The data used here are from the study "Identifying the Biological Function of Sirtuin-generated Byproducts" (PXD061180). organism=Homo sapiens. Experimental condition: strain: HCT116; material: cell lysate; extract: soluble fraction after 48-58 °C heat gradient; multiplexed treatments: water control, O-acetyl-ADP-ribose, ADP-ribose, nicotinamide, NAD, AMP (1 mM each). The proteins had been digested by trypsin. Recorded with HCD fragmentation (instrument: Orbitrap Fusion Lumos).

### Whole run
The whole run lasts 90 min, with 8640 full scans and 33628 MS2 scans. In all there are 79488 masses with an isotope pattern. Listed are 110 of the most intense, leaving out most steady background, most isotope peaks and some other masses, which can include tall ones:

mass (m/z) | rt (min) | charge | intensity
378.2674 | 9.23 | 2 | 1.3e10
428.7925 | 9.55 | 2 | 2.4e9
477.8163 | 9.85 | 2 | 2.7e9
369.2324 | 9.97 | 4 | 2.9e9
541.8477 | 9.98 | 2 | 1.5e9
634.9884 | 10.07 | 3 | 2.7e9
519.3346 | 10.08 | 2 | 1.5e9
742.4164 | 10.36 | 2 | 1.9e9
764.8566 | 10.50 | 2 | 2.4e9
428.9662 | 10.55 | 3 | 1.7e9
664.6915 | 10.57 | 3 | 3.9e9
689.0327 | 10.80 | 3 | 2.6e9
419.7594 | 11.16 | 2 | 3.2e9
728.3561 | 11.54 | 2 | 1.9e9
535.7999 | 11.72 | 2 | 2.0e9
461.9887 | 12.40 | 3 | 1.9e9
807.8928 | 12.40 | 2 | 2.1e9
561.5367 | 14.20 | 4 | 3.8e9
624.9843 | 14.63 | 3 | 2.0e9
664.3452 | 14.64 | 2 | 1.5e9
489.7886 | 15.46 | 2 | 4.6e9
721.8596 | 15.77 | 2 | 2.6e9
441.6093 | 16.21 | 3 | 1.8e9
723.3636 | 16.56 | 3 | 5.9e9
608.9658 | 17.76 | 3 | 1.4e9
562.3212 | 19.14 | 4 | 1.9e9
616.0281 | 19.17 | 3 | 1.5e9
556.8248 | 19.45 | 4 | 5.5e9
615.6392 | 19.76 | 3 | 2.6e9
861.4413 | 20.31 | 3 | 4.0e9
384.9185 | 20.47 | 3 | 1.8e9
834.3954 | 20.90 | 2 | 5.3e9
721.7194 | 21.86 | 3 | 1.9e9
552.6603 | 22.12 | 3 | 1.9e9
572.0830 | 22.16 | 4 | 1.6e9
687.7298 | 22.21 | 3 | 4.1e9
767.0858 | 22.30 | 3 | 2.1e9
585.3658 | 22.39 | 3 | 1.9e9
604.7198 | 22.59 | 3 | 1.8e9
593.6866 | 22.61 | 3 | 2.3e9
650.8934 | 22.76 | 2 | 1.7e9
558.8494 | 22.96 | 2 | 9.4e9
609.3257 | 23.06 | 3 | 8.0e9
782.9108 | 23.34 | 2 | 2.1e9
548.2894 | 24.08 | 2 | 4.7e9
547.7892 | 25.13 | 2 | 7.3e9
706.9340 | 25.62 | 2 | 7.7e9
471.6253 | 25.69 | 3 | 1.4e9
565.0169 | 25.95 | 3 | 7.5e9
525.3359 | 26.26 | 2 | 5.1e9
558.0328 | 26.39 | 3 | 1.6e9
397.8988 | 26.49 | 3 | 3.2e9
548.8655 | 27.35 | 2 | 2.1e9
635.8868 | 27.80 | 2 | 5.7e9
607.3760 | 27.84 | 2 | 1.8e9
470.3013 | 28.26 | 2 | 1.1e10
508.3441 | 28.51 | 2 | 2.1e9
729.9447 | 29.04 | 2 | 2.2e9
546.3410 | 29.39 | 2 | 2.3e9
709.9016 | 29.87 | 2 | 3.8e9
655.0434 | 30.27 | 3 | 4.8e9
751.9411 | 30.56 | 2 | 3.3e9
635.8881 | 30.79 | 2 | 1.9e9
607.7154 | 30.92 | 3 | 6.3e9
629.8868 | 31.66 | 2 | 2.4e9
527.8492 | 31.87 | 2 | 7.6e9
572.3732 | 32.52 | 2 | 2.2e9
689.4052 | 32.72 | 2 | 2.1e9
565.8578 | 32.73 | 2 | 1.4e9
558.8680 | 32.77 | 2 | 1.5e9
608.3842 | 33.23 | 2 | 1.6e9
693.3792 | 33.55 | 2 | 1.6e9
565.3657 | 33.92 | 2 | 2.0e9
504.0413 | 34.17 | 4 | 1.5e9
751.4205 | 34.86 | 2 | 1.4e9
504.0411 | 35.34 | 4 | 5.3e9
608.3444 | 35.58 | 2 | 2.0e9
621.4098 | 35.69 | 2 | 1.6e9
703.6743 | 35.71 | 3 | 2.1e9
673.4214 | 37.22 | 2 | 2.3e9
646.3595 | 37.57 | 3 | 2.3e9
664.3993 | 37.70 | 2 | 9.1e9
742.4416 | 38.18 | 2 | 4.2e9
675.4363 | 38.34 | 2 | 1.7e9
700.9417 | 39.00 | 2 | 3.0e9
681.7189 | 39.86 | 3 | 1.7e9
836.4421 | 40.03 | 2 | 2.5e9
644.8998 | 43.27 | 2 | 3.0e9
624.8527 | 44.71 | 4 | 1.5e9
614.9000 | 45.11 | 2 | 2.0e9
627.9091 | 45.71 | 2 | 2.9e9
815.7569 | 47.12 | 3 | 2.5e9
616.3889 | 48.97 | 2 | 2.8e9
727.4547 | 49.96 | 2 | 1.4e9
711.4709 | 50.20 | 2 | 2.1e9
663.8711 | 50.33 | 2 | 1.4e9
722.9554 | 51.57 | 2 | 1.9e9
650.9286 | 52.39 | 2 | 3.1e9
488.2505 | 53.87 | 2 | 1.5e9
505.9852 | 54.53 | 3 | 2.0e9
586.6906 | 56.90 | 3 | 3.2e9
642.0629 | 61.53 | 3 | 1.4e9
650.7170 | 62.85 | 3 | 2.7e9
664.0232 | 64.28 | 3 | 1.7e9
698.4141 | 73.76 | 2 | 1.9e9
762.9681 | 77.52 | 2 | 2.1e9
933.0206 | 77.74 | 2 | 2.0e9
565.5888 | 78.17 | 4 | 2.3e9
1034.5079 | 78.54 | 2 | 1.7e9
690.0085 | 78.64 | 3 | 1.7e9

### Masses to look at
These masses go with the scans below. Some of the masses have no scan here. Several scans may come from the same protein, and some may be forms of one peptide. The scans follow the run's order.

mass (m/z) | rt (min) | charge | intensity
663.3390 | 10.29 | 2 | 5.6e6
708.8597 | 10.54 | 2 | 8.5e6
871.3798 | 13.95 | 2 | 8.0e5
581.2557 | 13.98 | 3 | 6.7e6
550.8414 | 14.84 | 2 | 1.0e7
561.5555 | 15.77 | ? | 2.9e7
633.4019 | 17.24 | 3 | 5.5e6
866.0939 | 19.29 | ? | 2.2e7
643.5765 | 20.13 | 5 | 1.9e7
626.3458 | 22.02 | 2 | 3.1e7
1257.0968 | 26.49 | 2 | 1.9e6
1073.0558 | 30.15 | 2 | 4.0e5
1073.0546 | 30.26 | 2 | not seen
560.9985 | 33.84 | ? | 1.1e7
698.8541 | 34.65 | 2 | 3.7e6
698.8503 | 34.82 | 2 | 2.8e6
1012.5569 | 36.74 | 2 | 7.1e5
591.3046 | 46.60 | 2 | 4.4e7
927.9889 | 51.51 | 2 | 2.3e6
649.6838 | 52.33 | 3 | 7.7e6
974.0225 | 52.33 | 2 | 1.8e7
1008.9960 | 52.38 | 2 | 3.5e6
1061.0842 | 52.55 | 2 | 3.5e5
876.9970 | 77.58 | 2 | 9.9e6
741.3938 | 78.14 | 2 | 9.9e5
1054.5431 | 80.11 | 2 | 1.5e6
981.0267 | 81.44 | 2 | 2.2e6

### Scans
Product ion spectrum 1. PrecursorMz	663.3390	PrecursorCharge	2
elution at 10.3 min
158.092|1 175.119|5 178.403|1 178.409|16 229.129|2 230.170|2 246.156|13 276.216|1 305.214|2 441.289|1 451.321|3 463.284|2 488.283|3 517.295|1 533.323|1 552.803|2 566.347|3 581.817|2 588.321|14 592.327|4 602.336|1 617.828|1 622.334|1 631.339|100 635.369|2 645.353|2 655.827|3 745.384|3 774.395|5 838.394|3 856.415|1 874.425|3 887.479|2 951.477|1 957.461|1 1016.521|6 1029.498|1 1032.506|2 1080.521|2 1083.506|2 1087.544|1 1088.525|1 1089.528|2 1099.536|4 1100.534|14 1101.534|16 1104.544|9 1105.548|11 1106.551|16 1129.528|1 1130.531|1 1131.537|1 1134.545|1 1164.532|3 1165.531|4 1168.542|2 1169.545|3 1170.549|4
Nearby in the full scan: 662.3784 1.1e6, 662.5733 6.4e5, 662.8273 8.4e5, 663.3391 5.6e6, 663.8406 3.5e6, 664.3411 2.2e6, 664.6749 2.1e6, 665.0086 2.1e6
Likeliest peptide: [TMTpro]-M[Oxidation]EQELEAR, 0.90
Protein: Golgin subfamily A member 1 (GOLGA1, Q92805)
Matched peaks: 158.092: y1-17, 175.119: y1, 229.129: y2-17, 246.156: y2, 305.214: cleaved tag, 488.283: y4, 517.295: b2-64, 631.339: precursor-64(2+), 645.353: b3-64, 745.384: y6, 774.395: b4-64, 838.394: b4, 856.415: y7-18, 874.425: y7, 887.479: b5-64, 951.477: b5, 1016.521: b6-64, 1080.521: b6

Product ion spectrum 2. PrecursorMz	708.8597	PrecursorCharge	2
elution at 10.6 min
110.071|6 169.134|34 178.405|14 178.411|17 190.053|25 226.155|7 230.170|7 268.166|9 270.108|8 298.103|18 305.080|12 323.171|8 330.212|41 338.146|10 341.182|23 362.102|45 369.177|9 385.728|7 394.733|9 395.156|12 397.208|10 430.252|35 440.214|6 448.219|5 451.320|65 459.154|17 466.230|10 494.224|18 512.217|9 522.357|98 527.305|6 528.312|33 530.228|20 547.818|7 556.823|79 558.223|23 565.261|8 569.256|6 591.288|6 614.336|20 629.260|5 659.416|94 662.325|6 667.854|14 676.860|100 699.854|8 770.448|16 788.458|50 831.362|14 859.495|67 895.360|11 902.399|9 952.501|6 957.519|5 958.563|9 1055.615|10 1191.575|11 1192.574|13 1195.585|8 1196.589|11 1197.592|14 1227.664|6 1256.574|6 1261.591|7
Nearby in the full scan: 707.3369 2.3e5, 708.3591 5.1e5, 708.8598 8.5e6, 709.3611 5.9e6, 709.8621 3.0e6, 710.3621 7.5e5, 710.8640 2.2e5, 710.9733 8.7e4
Likeliest peptide: [Acetyl]-M[Oxidation]DGPVAEHAK[TMTpro], 0.99
Protein: Serine dehydratase-like (SDSL, Q96GA7)
Matched peaks: 110.071: immonium H, 190.053: b1, 268.166: int PVA, 270.108: int DGP, 298.103: b3-64, 305.080: b2, 338.146: int AEH, 362.102: b3, 369.177: int DGPV, 395.156: b4-64, 397.208: int PVAE, 430.252: y5(2+), 451.320: y1, 459.154: b4, 494.224: b5-64, 522.357: y2, 528.312: y7(2+), 530.228: a5, 547.818: y8-18(2+), 556.823: y8(2+), 558.223: b5, 565.261: b6-64, 614.336: y9(2+), 629.260: b6, 659.416: y3, 676.860: precursor-64(2+), 699.854: precursor-18(2+), 770.448: y4-18, 788.458: y4, 831.362: b8-64, 859.495: y5, 895.360: b8, 902.399: b9-64, 958.563: y6, 1055.615: y7, 1227.664: y9

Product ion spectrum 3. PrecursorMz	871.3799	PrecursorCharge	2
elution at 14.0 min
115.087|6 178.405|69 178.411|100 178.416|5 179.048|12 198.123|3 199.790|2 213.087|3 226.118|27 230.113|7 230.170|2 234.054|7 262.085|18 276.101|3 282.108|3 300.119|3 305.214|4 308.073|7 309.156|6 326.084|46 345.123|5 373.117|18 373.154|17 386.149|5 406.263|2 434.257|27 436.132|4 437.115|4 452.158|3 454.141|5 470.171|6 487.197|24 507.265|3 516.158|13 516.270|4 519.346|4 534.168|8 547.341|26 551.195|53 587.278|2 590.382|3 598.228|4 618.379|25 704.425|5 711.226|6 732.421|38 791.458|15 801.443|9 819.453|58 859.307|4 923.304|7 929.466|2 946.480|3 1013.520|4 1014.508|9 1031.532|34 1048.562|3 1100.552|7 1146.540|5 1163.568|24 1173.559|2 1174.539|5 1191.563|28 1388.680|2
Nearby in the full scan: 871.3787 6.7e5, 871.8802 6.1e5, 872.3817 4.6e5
Likeliest peptide: [TMTpro]-ELANSPDC[Carbamidomethyl]PQM[Oxidation]C[Carbamidomethyl], 0.99
Protein: Phosphatidylinositol transfer protein beta isoform (PITPNB, P48739)
Matched peaks: 179.048: y1, 198.123: int PQ-28, 213.087: int PD, 226.118: int PQ, 262.085: y2-64, 276.101: int QM[Oxidation], 282.108: int SPD-18, 300.119: int SPD, 305.214: cleaved tag, 308.073: y2-18, 326.084: y2, 373.117: int PDC[Carbamidomethyl], 373.154: int PQM[Oxidation], 386.149: int C[Carbamidomethyl]PQ, 406.263: a1, 434.257: b1, 436.132: y3-18, 437.115: y3-17, 454.141: y3, 470.171: int PDC[Carbamidomethyl]P, 487.197: y4-64, 519.346: a2, 534.168: y4-17, 547.341: b2, 551.195: y4, 590.382: a3, 598.228: int PDC[Carbamidomethyl]PQ, 618.379: b3, 704.425: a4, 711.226: y5, 732.421: b4, 791.458: a5, 801.443: b5-18, 819.453: b5, 859.307: y7-64, 923.304: y7, 1013.520: b7-18, 1014.508: b7-17, 1031.532: b7, 1163.568: a8, 1173.559: b8-18, 1174.539: b8-17, 1191.563: b8

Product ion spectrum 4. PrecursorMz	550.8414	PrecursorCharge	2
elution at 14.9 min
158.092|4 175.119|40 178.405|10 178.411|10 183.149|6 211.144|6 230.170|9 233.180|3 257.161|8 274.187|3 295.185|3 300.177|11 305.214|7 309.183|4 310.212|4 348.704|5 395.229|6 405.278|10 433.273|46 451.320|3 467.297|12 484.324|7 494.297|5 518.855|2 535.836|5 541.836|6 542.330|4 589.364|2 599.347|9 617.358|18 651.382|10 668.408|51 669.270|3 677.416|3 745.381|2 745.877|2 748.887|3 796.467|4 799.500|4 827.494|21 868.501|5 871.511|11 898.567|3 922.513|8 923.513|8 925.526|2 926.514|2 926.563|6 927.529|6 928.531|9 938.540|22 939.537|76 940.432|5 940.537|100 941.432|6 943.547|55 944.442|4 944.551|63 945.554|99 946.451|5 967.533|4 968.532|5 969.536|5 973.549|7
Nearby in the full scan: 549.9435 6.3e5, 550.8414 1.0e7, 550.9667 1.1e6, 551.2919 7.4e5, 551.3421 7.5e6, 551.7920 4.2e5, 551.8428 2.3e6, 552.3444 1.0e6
Likeliest peptide: [TMTpro]-QPSPLVR, 0.85
Protein: Neogenin (NEO1, Q92859)
Matched peaks: 158.092: y1-17, 175.119: y1, 257.161: y2-17, 274.187: y2, 305.214: cleaved tag, 310.212: int PLV, 395.229: int PSPL, 405.278: a1, 433.273: b1, 467.297: y4-17, 484.324: y4, 494.297: int PSPLV, 541.836: precursor-18(2+), 542.330: precursor-17(2+), 589.364: a3, 599.347: b3-18, 617.358: b3, 651.382: y6-17, 668.408: y6, 799.500: a5, 827.494: b5, 898.567: a6, 926.563: b6

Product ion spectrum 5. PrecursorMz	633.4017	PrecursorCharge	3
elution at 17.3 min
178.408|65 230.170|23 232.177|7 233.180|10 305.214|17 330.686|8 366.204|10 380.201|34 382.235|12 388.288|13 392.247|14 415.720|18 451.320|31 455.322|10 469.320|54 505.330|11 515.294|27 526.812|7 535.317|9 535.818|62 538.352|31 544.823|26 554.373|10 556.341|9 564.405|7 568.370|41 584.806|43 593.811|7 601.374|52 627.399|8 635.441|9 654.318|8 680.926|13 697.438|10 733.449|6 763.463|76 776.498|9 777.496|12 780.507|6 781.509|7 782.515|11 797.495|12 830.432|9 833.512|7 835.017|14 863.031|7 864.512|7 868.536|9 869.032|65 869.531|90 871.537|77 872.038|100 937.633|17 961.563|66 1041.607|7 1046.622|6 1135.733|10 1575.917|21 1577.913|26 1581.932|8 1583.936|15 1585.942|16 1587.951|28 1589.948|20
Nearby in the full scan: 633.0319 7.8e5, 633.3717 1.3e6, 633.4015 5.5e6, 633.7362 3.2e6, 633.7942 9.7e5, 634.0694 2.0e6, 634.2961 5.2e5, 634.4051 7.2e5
Likeliest peptide: [TMTpro]-SLK[TMTpro]PTPQSK[TMTpro], 0.99
Protein: Espin (ESPN, B1AK53)
Matched peaks: 305.214: cleaved tag, 382.235: y4(2+), 392.247: b1, 451.320: y1, 469.320: b3(2+), 505.330: b2, 538.352: y2, 568.370: b5(2+), 627.399: precursor-18(3+), 680.926: b7(2+), 697.438: y7(2+), 763.463: y4, 864.512: y5, 937.633: b3, 961.563: y6, 1135.733: b5

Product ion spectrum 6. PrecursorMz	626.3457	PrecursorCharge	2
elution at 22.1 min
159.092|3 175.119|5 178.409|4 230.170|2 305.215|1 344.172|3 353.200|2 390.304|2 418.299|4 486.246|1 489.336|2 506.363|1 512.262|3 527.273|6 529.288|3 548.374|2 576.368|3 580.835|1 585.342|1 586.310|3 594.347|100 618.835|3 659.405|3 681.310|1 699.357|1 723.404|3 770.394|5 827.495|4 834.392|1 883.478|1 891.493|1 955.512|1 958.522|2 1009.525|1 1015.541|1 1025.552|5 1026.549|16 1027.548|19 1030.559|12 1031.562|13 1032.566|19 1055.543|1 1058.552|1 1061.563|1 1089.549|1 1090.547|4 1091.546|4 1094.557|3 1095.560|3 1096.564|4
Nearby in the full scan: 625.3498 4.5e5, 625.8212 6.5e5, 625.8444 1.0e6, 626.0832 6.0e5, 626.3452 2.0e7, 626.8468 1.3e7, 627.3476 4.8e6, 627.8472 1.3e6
Likeliest peptide: [TMTpro]-LASM[Oxidation]PAWR, 0.90
Protein: Espin (ESPN, B1AK53)
Matched peaks: 159.092: immonium W, 175.119: y1, 305.215: cleaved tag, 344.172: y2-17, 390.304: a1, 418.299: b1, 489.336: b2, 512.262: y4-17, 529.288: y4, 548.374: a3, 576.368: b3, 594.347: precursor-64(2+), 659.405: b4-64, 699.357: y6-64, 723.404: b4, 770.394: y7-64, 827.495: b6-64, 834.392: y7, 891.493: b6

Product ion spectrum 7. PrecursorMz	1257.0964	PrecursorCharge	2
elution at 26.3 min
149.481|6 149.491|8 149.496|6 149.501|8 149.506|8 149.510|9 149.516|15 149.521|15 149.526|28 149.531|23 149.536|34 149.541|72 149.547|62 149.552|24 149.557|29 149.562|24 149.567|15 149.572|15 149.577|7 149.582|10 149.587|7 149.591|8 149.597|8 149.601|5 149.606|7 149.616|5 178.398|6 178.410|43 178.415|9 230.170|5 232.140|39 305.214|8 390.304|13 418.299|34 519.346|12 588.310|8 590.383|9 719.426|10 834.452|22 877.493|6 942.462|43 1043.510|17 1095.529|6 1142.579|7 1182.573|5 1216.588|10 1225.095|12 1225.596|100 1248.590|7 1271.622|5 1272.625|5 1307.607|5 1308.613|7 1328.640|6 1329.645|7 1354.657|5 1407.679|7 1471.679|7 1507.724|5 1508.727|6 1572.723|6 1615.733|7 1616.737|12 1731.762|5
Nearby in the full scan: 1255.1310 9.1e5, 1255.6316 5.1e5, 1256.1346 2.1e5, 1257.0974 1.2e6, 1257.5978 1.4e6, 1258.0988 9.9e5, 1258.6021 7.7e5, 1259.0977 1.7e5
Likeliest peptide: [TMTpro]-ITAEDC[Carbamidomethyl]TM[Oxidation]EVTPGAEIQDGR, 0.99
Protein: Pre-mRNA 3'-end-processing factor FIP1 (FIP1L1, Q6UN15)
Matched peaks: 232.140: y2, 305.214: cleaved tag, 390.304: a1, 418.299: b1, 519.346: b2, 588.310: y5, 590.383: b3, 719.426: b4, 834.452: b5, 942.462: y9, 1043.510: y10, 1095.529: b7, 1142.579: y11, 1225.095: precursor-64(2+), 1248.590: precursor-17(2+), 1271.622: y12, 1272.625: y12 13C, 1307.607: b9-64, 1308.613: b9-64 13C, 1354.657: y13-64, 1507.724: b11-64, 1508.727: b11-64 13C, 1615.733: y15-64, 1616.737: y15-64 13C

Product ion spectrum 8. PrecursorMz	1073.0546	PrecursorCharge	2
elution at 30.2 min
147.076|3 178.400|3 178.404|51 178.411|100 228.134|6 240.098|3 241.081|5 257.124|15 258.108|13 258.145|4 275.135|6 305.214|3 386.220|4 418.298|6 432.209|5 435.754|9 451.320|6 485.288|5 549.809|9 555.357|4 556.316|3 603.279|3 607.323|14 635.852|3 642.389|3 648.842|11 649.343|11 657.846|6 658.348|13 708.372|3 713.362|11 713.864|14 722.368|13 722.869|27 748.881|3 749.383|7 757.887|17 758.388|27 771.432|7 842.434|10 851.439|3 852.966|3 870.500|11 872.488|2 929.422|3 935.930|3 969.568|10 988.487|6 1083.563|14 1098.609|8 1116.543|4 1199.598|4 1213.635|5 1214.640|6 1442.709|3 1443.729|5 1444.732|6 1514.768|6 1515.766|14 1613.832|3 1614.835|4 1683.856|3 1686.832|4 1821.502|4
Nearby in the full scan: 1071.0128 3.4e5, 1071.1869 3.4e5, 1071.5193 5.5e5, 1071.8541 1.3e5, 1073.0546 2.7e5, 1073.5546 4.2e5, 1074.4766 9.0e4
Likeliest peptide: [TMTpro]-IHSEVVEDTEAVSAVQQ, 0.99
Protein: Serine dehydratase-like (SDSL, Q96GA7)
Matched peaks: 147.076: y1, 257.124: y2-18, 258.108: y2-17, 258.145: int AVS, 275.135: y2, 305.214: cleaved tag, 418.298: b1, 555.357: b2, 607.323: b8(2+), 642.389: b3, 648.842: b9-18(2+), 649.343: b9-18(2+) 13C, 657.846: b9(2+), 713.362: b10-18(2+), 713.864: b10-18(2+) 13C, 722.368: b10(2+), 748.881: b11-18(2+), 757.887: b11(2+), 758.388: b11(2+) 13C, 771.432: b4, 870.500: b5, 969.568: b6, 1098.609: b7, 1213.635: b8, 1214.640: b8 13C, 1443.729: b10, 1444.732: b10 13C, 1514.768: b11, 1613.832: b12, 1614.835: b12 13C

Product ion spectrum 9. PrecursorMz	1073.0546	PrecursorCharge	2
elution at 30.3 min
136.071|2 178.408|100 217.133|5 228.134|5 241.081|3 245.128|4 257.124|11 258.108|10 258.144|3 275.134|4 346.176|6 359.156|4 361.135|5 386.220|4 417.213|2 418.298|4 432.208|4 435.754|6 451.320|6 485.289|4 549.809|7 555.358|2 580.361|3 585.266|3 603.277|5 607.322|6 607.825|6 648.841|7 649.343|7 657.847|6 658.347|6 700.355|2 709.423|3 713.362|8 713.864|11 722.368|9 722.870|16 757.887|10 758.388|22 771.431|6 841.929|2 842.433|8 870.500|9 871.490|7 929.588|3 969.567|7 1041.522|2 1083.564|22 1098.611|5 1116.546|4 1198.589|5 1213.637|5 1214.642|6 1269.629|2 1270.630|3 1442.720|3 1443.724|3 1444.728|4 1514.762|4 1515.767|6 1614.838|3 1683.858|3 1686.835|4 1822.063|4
The same precursor as scan 8 and at about the same time. Shared peaks include scan 8's b8, b8(2+), b9(2+), b10, b10(2+), b11, b11(2+) and y2.
Likeliest peptide: [TMTpro]-IHSEVVEDTEAVSAVQQ, 0.99
Protein: Serine dehydratase-like (SDSL, Q96GA7)
Matched peaks: 257.124: y2-18, 258.108: y2-17, 258.144: int AVS, 275.134: y2, 418.298: b1, 555.358: b2, 607.322: b8(2+), 607.825: b8(2+) 13C, 648.841: b9-18(2+), 649.343: b9-18(2+) 13C, 657.847: b9(2+), 658.347: b9(2+) 13C, 713.362: b10-18(2+), 713.864: b10-18(2+) 13C, 722.368: b10(2+), 757.887: b11(2+), 771.431: b4, 841.929: b13-18(2+), 870.500: b5, 969.567: b6, 1098.611: b7, 1213.637: b8, 1214.642: b8 13C, 1443.724: b10, 1444.728: b10 13C, 1514.762: b11, 1515.767: b11 13C

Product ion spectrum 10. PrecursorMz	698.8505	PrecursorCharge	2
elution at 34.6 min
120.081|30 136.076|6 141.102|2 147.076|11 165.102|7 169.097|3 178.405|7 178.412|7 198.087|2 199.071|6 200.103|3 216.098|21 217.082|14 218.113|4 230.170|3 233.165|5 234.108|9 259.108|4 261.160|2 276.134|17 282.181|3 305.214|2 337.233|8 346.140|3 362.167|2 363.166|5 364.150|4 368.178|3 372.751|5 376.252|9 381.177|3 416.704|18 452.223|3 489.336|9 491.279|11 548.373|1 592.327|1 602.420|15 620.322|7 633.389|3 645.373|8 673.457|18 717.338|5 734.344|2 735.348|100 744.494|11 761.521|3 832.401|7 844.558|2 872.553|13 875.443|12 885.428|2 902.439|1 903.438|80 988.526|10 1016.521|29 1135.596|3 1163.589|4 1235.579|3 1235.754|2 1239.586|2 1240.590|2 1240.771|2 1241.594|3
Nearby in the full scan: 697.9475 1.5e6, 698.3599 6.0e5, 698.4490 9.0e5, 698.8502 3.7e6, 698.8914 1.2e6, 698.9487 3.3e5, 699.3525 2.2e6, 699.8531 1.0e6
Likeliest peptide: [TMTpro]-ADEDPALFQS, 0.99
Protein: Phosphatidylinositol transfer protein beta isoform (PITPNB, P48739)
Matched peaks: 120.081: immonium F, 141.102: int PA-28, 169.097: int PA, 216.098: y2-18, 217.082: y2-17, 233.165: int LF-28, 234.108: y2, 261.160: int LF, 276.134: int FQ, 282.181: int PAL, 305.214: cleaved tag, 363.166: y3-18, 364.150: y3-17, 376.252: b1, 381.177: y3, 491.279: b2, 592.327: a3, 620.322: b3, 717.338: b4-18, 735.348: b4, 832.401: b5, 875.443: a6, 885.428: b6-18, 903.438: b6, 988.526: a7, 1016.521: b7, 1135.596: a8, 1163.589: b8

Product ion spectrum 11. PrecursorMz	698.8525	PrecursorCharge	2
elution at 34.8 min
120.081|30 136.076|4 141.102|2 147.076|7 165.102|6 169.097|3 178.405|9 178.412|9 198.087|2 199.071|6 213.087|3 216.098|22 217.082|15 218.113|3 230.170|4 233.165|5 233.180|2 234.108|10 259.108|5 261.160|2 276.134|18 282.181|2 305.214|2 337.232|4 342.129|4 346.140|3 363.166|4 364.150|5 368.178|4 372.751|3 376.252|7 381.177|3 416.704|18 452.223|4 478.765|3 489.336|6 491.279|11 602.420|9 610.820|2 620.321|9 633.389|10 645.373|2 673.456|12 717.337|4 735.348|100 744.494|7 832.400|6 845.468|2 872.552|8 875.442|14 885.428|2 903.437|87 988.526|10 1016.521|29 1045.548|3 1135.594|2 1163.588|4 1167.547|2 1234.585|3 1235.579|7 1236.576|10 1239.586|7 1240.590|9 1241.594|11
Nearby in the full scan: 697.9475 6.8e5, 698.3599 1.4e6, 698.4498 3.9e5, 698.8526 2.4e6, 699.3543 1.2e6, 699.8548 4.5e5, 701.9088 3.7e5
The same precursor as scan 10 and at about the same time. The peaks in common include that scan's b3, b4, b5, b6, b7, b8, y2 and y3.
Likeliest peptide: [TMTpro]-ADEDPALFQS, 0.99
Protein: Phosphatidylinositol transfer protein beta isoform (PITPNB, P48739)
Matched peaks: 120.081: immonium F, 141.102: int PA-28, 169.097: int PA, 213.087: int DP, 216.098: y2-18, 217.082: y2-17, 233.165: int LF-28, 234.108: y2, 261.160: int LF, 276.134: int FQ, 282.181: int PAL, 305.214: cleaved tag, 342.129: int EDP, 363.166: y3-18, 364.150: y3-17, 376.252: b1, 381.177: y3, 491.279: b2, 620.321: b3, 717.337: b4-18, 735.348: b4, 832.400: b5, 875.442: a6, 885.428: b6-18, 903.437: b6, 988.526: a7, 1016.521: b7, 1135.594: a8, 1163.588: b8

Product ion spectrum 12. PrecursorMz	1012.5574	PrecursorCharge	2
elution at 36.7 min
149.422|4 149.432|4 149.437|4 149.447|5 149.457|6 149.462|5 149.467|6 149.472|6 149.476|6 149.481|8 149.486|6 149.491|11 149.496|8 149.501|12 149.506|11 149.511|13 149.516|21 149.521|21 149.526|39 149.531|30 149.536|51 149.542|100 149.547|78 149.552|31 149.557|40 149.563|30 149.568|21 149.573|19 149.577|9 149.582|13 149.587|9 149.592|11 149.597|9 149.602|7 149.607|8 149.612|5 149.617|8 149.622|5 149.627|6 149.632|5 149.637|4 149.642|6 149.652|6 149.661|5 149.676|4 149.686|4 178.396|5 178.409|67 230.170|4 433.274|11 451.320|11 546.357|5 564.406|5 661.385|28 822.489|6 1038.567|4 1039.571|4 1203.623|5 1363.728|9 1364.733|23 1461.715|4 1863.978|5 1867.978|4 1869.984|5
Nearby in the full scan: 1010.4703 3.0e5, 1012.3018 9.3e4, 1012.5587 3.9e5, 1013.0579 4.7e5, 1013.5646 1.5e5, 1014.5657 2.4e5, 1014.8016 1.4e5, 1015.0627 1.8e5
Likeliest peptide: [TMTpro]-QIDPEVTDEEIK[TMTpro], 0.80
Protein: DnaJ homolog subfamily C member 8 (DNAJC8, O75937), if the peptide is right
Matched peaks: 433.274: b1, 451.320: y1, 546.357: b2, 564.406: y2, 661.385: b3, 822.489: y4, 1038.567: y6, 1039.571: y6 13C, 1363.728: y9

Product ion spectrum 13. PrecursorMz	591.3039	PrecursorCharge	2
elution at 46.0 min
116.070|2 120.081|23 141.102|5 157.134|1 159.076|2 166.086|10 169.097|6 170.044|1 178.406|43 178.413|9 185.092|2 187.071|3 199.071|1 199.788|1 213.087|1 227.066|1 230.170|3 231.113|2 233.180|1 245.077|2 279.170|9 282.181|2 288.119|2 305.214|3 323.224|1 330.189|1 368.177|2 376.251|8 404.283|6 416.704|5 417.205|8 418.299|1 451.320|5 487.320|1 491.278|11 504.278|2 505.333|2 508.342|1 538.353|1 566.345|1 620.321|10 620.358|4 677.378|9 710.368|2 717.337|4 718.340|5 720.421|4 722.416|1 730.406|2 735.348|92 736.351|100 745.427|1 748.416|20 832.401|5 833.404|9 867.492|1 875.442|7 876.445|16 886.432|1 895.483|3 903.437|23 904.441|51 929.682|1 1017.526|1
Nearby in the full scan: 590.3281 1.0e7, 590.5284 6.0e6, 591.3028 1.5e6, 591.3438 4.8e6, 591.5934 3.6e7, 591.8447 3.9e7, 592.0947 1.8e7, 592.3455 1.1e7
Relative to scan 10, the neutral mass is about 215.09 Da lighter. Recurring here: that scan's b1, b2, b3, b4, b5 and b6. Shifted by that mass: scan 10's y3 to 166.086 (y1 here).
Likeliest peptide: [TMTpro]-ADEDPALF, 0.99
Protein: Phosphatidylinositol transfer protein beta isoform (PITPNB, P48739)
Matched peaks: 120.081: immonium F, 166.086: y1, 279.170: y2, 282.181: int PAL, 305.214: cleaved tag, 376.251: b1, 491.278: b2, 620.321: b3, 717.337: b4-18, 735.348: b4, 832.401: b5, 875.442: a6, 903.437: b6

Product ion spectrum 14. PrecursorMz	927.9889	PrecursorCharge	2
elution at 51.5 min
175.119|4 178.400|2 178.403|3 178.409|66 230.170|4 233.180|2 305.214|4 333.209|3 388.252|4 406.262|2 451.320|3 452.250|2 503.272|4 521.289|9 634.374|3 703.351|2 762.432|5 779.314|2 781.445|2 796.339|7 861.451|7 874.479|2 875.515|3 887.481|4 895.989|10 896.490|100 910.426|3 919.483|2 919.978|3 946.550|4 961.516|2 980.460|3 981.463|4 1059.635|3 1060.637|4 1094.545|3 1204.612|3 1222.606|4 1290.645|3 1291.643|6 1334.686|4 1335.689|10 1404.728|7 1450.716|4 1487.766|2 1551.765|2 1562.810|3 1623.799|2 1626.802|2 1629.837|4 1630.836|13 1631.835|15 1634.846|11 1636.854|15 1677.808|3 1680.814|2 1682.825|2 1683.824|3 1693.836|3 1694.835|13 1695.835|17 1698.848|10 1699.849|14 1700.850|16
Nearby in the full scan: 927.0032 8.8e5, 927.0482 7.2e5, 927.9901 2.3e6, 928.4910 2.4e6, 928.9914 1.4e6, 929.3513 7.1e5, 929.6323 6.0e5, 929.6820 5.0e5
Likeliest peptide: [TMTpro]-TDIQIALPSGC[Carbamidomethyl]YGR, 0.90
Protein: Deoxyuridine 5'-triphosphate nucleotidohydrolase, mitochondrial (DUT, P33316)
Matched peaks: 175.119: y1, 305.214: cleaved tag, 406.262: b1, 503.272: b2-18, 521.289: b2, 634.374: b3, 762.432: b4, 779.314: y7-17, 796.339: y7, 875.515: b5, 946.550: b6, 980.460: y9, 1059.635: b7, 1060.637: b7 13C, 1334.686: y12

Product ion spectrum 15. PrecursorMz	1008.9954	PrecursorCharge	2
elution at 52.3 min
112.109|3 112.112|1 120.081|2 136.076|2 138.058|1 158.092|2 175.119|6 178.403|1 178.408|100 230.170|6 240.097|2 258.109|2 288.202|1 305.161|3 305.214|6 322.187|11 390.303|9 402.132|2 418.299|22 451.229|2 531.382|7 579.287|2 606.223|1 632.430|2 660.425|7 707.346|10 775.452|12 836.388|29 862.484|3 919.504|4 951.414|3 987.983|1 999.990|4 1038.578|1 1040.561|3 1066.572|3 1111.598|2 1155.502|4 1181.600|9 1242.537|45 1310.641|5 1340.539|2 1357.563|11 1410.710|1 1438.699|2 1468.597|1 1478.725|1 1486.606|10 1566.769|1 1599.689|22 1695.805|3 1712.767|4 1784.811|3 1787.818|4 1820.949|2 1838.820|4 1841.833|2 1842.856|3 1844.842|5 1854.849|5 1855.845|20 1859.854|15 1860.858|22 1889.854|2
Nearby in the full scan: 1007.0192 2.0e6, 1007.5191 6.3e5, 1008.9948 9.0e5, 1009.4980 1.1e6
Likeliest peptide: [TMTpro]-ILEDSGFDEQQEFR, 0.99
Protein: TBC1 domain family member 4 (TBC1D4, O60343)
Matched peaks: 120.081: immonium F, 158.092: y1-17, 175.119: y1, 240.097: int EQ-18, 258.109: int EQ, 305.161: y2-17, 305.214: cleaved tag, 322.187: y2, 390.303: a1, 418.299: b1, 451.229: y3, 531.382: b2, 579.287: y4, 632.430: a3, 660.425: b3, 707.346: y5, 775.452: b4, 836.388: y6, 862.484: b5, 919.504: b6, 951.414: y7, 999.990: precursor-18(2+), 1038.578: a7, 1066.572: b7, 1155.502: y9, 1181.600: b8, 1242.537: y10, 1310.641: b9, 1340.539: y11-17, 1357.563: y11, 1410.710: a10, 1438.699: b10, 1468.597: y12-18, 1486.606: y12, 1566.769: b11, 1599.689: y13, 1695.805: b12, 1842.856: b13

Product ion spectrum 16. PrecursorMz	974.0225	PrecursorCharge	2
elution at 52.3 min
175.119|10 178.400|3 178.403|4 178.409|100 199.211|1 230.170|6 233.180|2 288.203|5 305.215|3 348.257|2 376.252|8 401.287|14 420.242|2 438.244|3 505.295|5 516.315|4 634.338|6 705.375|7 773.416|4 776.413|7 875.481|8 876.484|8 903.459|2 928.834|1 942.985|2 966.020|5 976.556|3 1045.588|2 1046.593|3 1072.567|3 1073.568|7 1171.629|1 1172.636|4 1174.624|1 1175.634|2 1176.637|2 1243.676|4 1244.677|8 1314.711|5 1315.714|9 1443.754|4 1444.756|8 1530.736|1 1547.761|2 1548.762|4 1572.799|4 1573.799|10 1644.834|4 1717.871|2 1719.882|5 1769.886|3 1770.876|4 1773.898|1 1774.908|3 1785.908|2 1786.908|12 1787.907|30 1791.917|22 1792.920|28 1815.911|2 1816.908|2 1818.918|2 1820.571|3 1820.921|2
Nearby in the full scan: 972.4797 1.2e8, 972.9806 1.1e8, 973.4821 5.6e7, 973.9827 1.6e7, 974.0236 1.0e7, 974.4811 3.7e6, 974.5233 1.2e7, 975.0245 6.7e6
Likeliest peptide: [TMTpro]-AEEAAVVAEQEDLLR, 0.99
Protein: Golgin subfamily A member 1 (GOLGA1, Q92805)
Matched peaks: 175.119: y1, 288.203: y2, 305.215: cleaved tag, 348.257: a1, 376.252: b1, 401.287: y3, 505.295: b2, 516.315: y4, 634.338: b3, 705.375: b4, 773.416: y6, 776.413: b5, 875.481: b6, 876.484: b6 13C, 1045.588: b8, 1046.593: b8 13C, 1072.567: y9, 1171.629: y10, 1174.624: b9, 1175.634: b9 13C, 1176.637: b9 13C2

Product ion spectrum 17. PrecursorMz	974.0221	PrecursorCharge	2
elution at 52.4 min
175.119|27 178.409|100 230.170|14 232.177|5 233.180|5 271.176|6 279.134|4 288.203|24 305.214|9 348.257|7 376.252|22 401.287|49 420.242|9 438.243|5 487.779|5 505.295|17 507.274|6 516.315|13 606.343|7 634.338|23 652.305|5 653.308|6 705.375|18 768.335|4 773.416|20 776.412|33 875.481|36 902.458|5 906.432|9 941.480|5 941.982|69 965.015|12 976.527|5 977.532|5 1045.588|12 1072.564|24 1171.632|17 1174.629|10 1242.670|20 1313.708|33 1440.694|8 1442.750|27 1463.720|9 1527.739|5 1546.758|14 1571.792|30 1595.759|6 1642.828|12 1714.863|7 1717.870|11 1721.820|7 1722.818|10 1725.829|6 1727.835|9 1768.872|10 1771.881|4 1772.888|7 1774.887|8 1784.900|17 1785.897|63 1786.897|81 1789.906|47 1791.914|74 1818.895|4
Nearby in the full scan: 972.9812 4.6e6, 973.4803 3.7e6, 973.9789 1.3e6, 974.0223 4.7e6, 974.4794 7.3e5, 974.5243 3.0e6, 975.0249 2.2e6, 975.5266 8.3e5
Same precursor as scan 16 and at about the same time. The peaks in common include scan 16's b9, y1, y2, y3, y4, y6, y9 and y10.
Likeliest peptide: [TMTpro]-AEEAAVVAEQEDLLR, 0.99
Protein: Golgin subfamily A member 1 (GOLGA1, Q92805)
Matched peaks: 175.119: y1, 271.176: y2-17, 288.203: y2, 305.214: cleaved tag, 348.257: a1, 376.252: b1, 401.287: y3, 505.295: b2, 516.315: y4, 606.343: a3, 634.338: b3, 705.375: b4, 773.416: y6, 776.412: b5, 875.481: b6, 902.458: y7, 965.015: precursor-18(2+), 1045.588: b8, 1072.564: y9, 1171.632: y10, 1174.629: b9, 1242.670: y11, 1313.708: y12, 1442.750: y13, 1546.758: b12, 1571.792: y14, 1642.828: b13-17

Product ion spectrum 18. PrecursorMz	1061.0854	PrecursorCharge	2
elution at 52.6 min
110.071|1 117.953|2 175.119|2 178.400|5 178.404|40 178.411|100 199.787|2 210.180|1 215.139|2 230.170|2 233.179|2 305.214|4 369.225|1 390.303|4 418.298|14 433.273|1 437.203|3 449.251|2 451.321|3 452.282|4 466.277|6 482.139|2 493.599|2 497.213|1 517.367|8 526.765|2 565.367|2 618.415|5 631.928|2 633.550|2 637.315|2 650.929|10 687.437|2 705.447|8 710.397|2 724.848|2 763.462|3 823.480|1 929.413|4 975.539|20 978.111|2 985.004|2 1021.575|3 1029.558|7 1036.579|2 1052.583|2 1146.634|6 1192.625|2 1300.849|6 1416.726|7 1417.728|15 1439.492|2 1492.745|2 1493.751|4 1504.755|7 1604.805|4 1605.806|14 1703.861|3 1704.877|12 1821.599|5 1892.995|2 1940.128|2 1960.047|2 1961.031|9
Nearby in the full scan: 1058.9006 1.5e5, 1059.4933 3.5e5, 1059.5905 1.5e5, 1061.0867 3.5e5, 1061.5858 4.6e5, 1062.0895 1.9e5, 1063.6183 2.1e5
Likeliest peptide: [TMTpro]-LVTSPQSEPPAPFPPPR, 0.99
Protein: Inactive tyrosine-protein kinase PEAK1 (PEAK1, Q9H792)
Matched peaks: 175.119: y1, 305.214: cleaved tag, 369.225: y3, 390.303: a1, 418.298: b1, 449.251: y4-17, 466.277: y4, 517.367: b2, 618.415: b3, 687.437: b4-18, 705.447: b4, 710.397: y6, 975.539: y9, 1052.583: precursor-17(2+), 1146.634: b8, 1416.726: y13, 1604.805: y15, 1703.861: y16

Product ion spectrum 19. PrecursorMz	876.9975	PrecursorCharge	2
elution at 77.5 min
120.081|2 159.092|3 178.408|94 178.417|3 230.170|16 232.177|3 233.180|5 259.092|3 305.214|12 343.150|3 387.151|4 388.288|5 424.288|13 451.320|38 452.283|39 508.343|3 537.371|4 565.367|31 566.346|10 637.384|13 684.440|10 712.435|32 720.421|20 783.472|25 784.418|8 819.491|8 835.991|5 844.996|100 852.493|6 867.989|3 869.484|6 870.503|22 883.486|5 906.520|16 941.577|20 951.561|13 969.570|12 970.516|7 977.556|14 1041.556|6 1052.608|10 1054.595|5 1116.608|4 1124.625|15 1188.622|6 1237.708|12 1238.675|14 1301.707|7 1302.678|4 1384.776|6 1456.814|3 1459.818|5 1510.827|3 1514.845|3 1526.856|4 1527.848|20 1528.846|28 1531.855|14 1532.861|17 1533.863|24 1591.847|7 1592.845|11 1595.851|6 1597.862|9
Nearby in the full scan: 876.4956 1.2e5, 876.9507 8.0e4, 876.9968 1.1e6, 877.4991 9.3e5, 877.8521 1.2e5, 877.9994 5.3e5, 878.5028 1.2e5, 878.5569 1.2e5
Likeliest peptide: [TMTpro]-FLFASVM[Oxidation]ADK[TMTpro], 0.99
Protein: Sortilin (SORT1, Q99523)
Matched peaks: 120.081: immonium F, 305.214: cleaved tag, 424.288: a1, 451.320: y1, 452.283: b1, 537.371: a2, 565.367: b2, 566.346: y2, 637.384: y3, 684.440: a3, 712.435: b3, 720.421: y4-64, 783.472: b4, 784.418: y4, 819.491: y5-64, 844.996: precursor-64(2+), 852.493: b5-18, 867.989: precursor-18(2+), 870.503: b5, 883.486: y5, 906.520: y6-64, 941.577: a6, 951.561: b6-18, 969.570: b6, 970.516: y6, 977.556: y7-64, 1041.556: y7, 1052.608: b7-64, 1116.608: b7, 1124.625: y8-64, 1188.622: y8, 1237.708: y9-64, 1238.675: b9-64, 1301.707: y9, 1302.678: b9

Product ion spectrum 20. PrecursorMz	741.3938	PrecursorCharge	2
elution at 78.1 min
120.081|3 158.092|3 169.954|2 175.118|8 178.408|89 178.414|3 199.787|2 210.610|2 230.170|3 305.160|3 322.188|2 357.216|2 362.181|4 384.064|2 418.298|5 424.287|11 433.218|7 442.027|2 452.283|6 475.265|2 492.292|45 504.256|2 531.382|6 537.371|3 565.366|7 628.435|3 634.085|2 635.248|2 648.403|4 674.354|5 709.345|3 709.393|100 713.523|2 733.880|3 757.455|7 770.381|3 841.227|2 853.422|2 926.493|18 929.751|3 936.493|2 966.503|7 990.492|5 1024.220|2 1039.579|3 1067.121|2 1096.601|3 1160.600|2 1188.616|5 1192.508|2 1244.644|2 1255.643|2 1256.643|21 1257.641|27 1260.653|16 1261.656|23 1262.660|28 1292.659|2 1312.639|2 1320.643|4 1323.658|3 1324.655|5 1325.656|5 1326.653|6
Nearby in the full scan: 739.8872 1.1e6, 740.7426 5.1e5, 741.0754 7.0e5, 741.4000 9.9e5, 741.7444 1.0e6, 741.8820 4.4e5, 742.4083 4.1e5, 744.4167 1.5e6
Likeliest peptide: [TMTpro]-FLM[Oxidation]YDLGFR, 0.99
Protein: TBC1 domain family member 4 (TBC1D4, O60343)
Matched peaks: 120.081: immonium F, 158.092: y1-17, 175.118: y1, 305.160: y2-17, 322.188: y2, 362.181: y3-17, 424.287: a1, 452.283: b1, 475.265: y4-17, 492.292: y4, 537.371: a2, 565.366: b2, 648.403: b3-64, 709.393: precursor-64(2+), 770.381: y6, 853.422: y7-64, 926.493: b5-64, 966.503: y8-64, 990.492: b5, 1039.579: b6-64, 1096.601: b7-64, 1160.600: b7

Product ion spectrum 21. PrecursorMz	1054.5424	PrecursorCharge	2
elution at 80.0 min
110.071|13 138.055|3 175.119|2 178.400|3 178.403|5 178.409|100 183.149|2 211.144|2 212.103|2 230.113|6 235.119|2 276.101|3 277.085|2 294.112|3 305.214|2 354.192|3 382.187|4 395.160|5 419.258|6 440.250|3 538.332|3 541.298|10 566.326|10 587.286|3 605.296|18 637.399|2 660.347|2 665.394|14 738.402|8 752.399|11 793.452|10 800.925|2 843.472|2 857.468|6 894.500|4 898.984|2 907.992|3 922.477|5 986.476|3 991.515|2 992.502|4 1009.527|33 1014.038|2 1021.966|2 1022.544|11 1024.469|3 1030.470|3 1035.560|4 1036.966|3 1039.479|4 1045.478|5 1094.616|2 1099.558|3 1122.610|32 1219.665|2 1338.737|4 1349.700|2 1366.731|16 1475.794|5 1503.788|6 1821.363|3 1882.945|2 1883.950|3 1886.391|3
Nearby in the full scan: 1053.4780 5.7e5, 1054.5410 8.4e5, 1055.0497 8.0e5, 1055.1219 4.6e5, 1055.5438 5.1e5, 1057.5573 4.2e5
Likeliest peptide: [TMTpro]-NFVQTDLPFHPLTQM[Oxidation], 0.99
Protein: Sortilin (SORT1, Q99523)
Matched peaks: 110.071: immonium H, 183.149: int LP-28, 211.144: int LP, 230.113: y2-64, 235.119: int HP, 276.101: y2-18, 277.085: y2-17, 294.112: y2, 305.214: cleaved tag, 382.187: int PFH, 395.160: y3, 419.258: b1, 440.250: int PLTQ, 538.332: a2, 541.298: y5-64, 566.326: b2, 587.286: y5-18, 605.296: y5, 637.399: a3, 665.394: b3, 752.399: b10(2+), 793.452: b4, 800.925: b11(2+), 857.468: b12(2+), 894.500: b5, 898.984: b13-18(2+), 907.992: b13(2+), 922.477: y8-64, 986.476: y8, 991.515: b6-18, 992.502: b6-17, 1009.527: b6, 1022.544: precursor-64(2+), 1035.560: y9-64, 1094.616: a7, 1099.558: y9, 1122.610: b7, 1219.665: b8, 1338.737: a9, 1349.700: b9-17, 1366.731: b9, 1475.794: a10, 1503.788: b10

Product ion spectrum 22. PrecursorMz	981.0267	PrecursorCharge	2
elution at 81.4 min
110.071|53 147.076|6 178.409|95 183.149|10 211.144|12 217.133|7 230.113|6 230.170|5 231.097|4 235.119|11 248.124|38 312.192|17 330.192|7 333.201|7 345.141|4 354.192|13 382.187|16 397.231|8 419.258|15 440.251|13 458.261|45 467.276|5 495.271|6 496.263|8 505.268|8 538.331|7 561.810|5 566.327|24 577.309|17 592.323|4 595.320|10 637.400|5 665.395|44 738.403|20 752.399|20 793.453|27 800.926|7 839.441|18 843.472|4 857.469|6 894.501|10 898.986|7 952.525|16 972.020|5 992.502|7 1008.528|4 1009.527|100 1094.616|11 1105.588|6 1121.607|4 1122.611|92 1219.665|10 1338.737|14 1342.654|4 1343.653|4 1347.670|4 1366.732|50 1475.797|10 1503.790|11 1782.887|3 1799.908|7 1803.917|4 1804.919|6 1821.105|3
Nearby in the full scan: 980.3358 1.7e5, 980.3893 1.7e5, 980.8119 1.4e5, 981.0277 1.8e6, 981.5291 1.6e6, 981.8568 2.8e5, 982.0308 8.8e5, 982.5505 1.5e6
Relative to scan 21, the neutral mass is about 147.03 Da lighter. Recurring here: that scan's b6, b7, b8, b9, b10, b10(2+), b11(2+) and b12(2+). Shifted by that mass: scan 21's y2 to 147.076 (y1 here), y3 to 248.124 (y2 here), y5 to 458.261 (y4 here), y8 to 839.441 (y7 here), y9 to 952.525 (y8 here).
Likeliest peptide: [TMTpro]-NFVQTDLPFHPLTQ, 0.99
Protein: Sortilin (SORT1, Q99523)
Matched peaks: 110.071: immonium H, 147.076: y1, 183.149: int LP-28, 211.144: int LP, 230.113: y2-18, 231.097: y2-17, 235.119: int HP, 248.124: y2, 312.192: int PLT, 345.141: int QTD, 382.187: int PFH, 419.258: b1, 440.251: y4-18, 458.261: y4, 495.271: int LPFH, 538.331: a2, 566.327: b2, 577.309: y5-18, 592.323: int PFHPL, 595.320: y5, 637.400: a3, 665.395: b3, 752.399: b10(2+), 793.453: b4, 800.926: b11(2+), 839.441: y7, 857.469: b12(2+), 894.501: b5, 898.986: b13-18(2+), 952.525: y8, 972.020: precursor-18(2+), 992.502: b6-17, 1009.527: b6, 1094.616: a7, 1105.588: b7-17, 1122.611: b7, 1219.665: b8, 1338.737: a9, 1366.732: b9, 1475.797: a10, 1503.790: b10

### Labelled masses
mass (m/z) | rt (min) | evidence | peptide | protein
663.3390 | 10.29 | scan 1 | [TMTpro]-M[Oxidation]EQELEAR | GOLGA1
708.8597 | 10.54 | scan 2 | [Acetyl]-M[Oxidation]DGPVAEHAK[TMTpro] | SDSL
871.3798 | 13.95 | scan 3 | [TMTpro]-ELANSPDC[Carbamidomethyl]PQM[Oxidation]C[Carbamidomethyl] | PITPNB
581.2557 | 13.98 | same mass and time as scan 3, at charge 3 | [TMTpro]-ELANSPDC[Carbamidomethyl]PQM[Oxidation]C[Carbamidomethyl] | PITPNB
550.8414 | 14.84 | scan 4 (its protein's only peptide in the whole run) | [TMTpro]-QPSPLVR | NEO1 (rests on one peptide)
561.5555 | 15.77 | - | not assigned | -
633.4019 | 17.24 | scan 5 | [TMTpro]-SLK[TMTpro]PTPQSK[TMTpro] | ESPN
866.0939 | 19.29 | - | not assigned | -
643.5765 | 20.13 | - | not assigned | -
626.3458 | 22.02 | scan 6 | [TMTpro]-LASM[Oxidation]PAWR | ESPN
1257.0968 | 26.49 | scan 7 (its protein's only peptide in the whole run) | [TMTpro]-ITAEDC[Carbamidomethyl]TM[Oxidation]EVTPGAEIQDGR | FIP1L1 (rests on one peptide)
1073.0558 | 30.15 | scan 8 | [TMTpro]-IHSEVVEDTEAVSAVQQ | SDSL
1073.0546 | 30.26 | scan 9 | [TMTpro]-IHSEVVEDTEAVSAVQQ | SDSL
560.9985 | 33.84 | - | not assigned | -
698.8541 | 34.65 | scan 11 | [TMTpro]-ADEDPALFQS | PITPNB
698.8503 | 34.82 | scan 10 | [TMTpro]-ADEDPALFQS | PITPNB
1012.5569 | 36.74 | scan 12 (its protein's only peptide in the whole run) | [TMTpro]-QIDPEVTDEEIK[TMTpro] (uncertain) | DNAJC8, if the peptide is right (rests on one peptide)
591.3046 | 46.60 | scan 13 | [TMTpro]-ADEDPALF | PITPNB
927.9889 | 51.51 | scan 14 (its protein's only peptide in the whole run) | [TMTpro]-TDIQIALPSGC[Carbamidomethyl]YGR | DUT (rests on one peptide)
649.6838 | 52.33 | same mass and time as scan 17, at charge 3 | [TMTpro]-AEEAAVVAEQEDLLR | GOLGA1
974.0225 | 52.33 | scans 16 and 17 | [TMTpro]-AEEAAVVAEQEDLLR | GOLGA1
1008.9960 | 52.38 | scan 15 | [TMTpro]-ILEDSGFDEQQEFR | TBC1D4
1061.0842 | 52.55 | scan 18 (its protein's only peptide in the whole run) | [TMTpro]-LVTSPQSEPPAPFPPPR | PEAK1 (rests on one peptide)
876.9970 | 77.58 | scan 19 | [TMTpro]-FLFASVM[Oxidation]ADK[TMTpro] | SORT1
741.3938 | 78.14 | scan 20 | [TMTpro]-FLM[Oxidation]YDLGFR | TBC1D4
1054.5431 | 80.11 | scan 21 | [TMTpro]-NFVQTDLPFHPLTQM[Oxidation] | SORT1
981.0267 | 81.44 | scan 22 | [TMTpro]-NFVQTDLPFHPLTQ | SORT1

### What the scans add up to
- Scans 1, 16 and 17: 2 peptides of Golgin subfamily A member 1 (GOLGA1, Q92805). These scans cover residues 198-205 and 557-571 of its 767 residues.
- Scans 2, 8 and 9: 2 peptides of Serine dehydratase-like (SDSL, Q96GA7). These scans cover residues 1-10 and 247-263 of its 329 residues.
- Scans 3, 10, 11 and 13: 3 peptides of Phosphatidylinositol transfer protein beta isoform (PITPNB, P48739). These scans cover residues 156-165 and 180-191 of its 271 residues.
- Scans 5 and 6: 2 peptides of Espin (ESPN, B1AK53). These scans cover residues 664-672 and 783-790 of its 854 residues.
- Scans 15 and 20: 2 peptides of TBC1 domain family member 4 (TBC1D4, O60343). These scans cover residues 300-313 and 1033-1041 of its 1298 residues.
- Scans 19, 21 and 22: 3 peptides of Sortilin (SORT1, Q99523). These scans cover residues 206-220 and 312-321 of its 831 residues.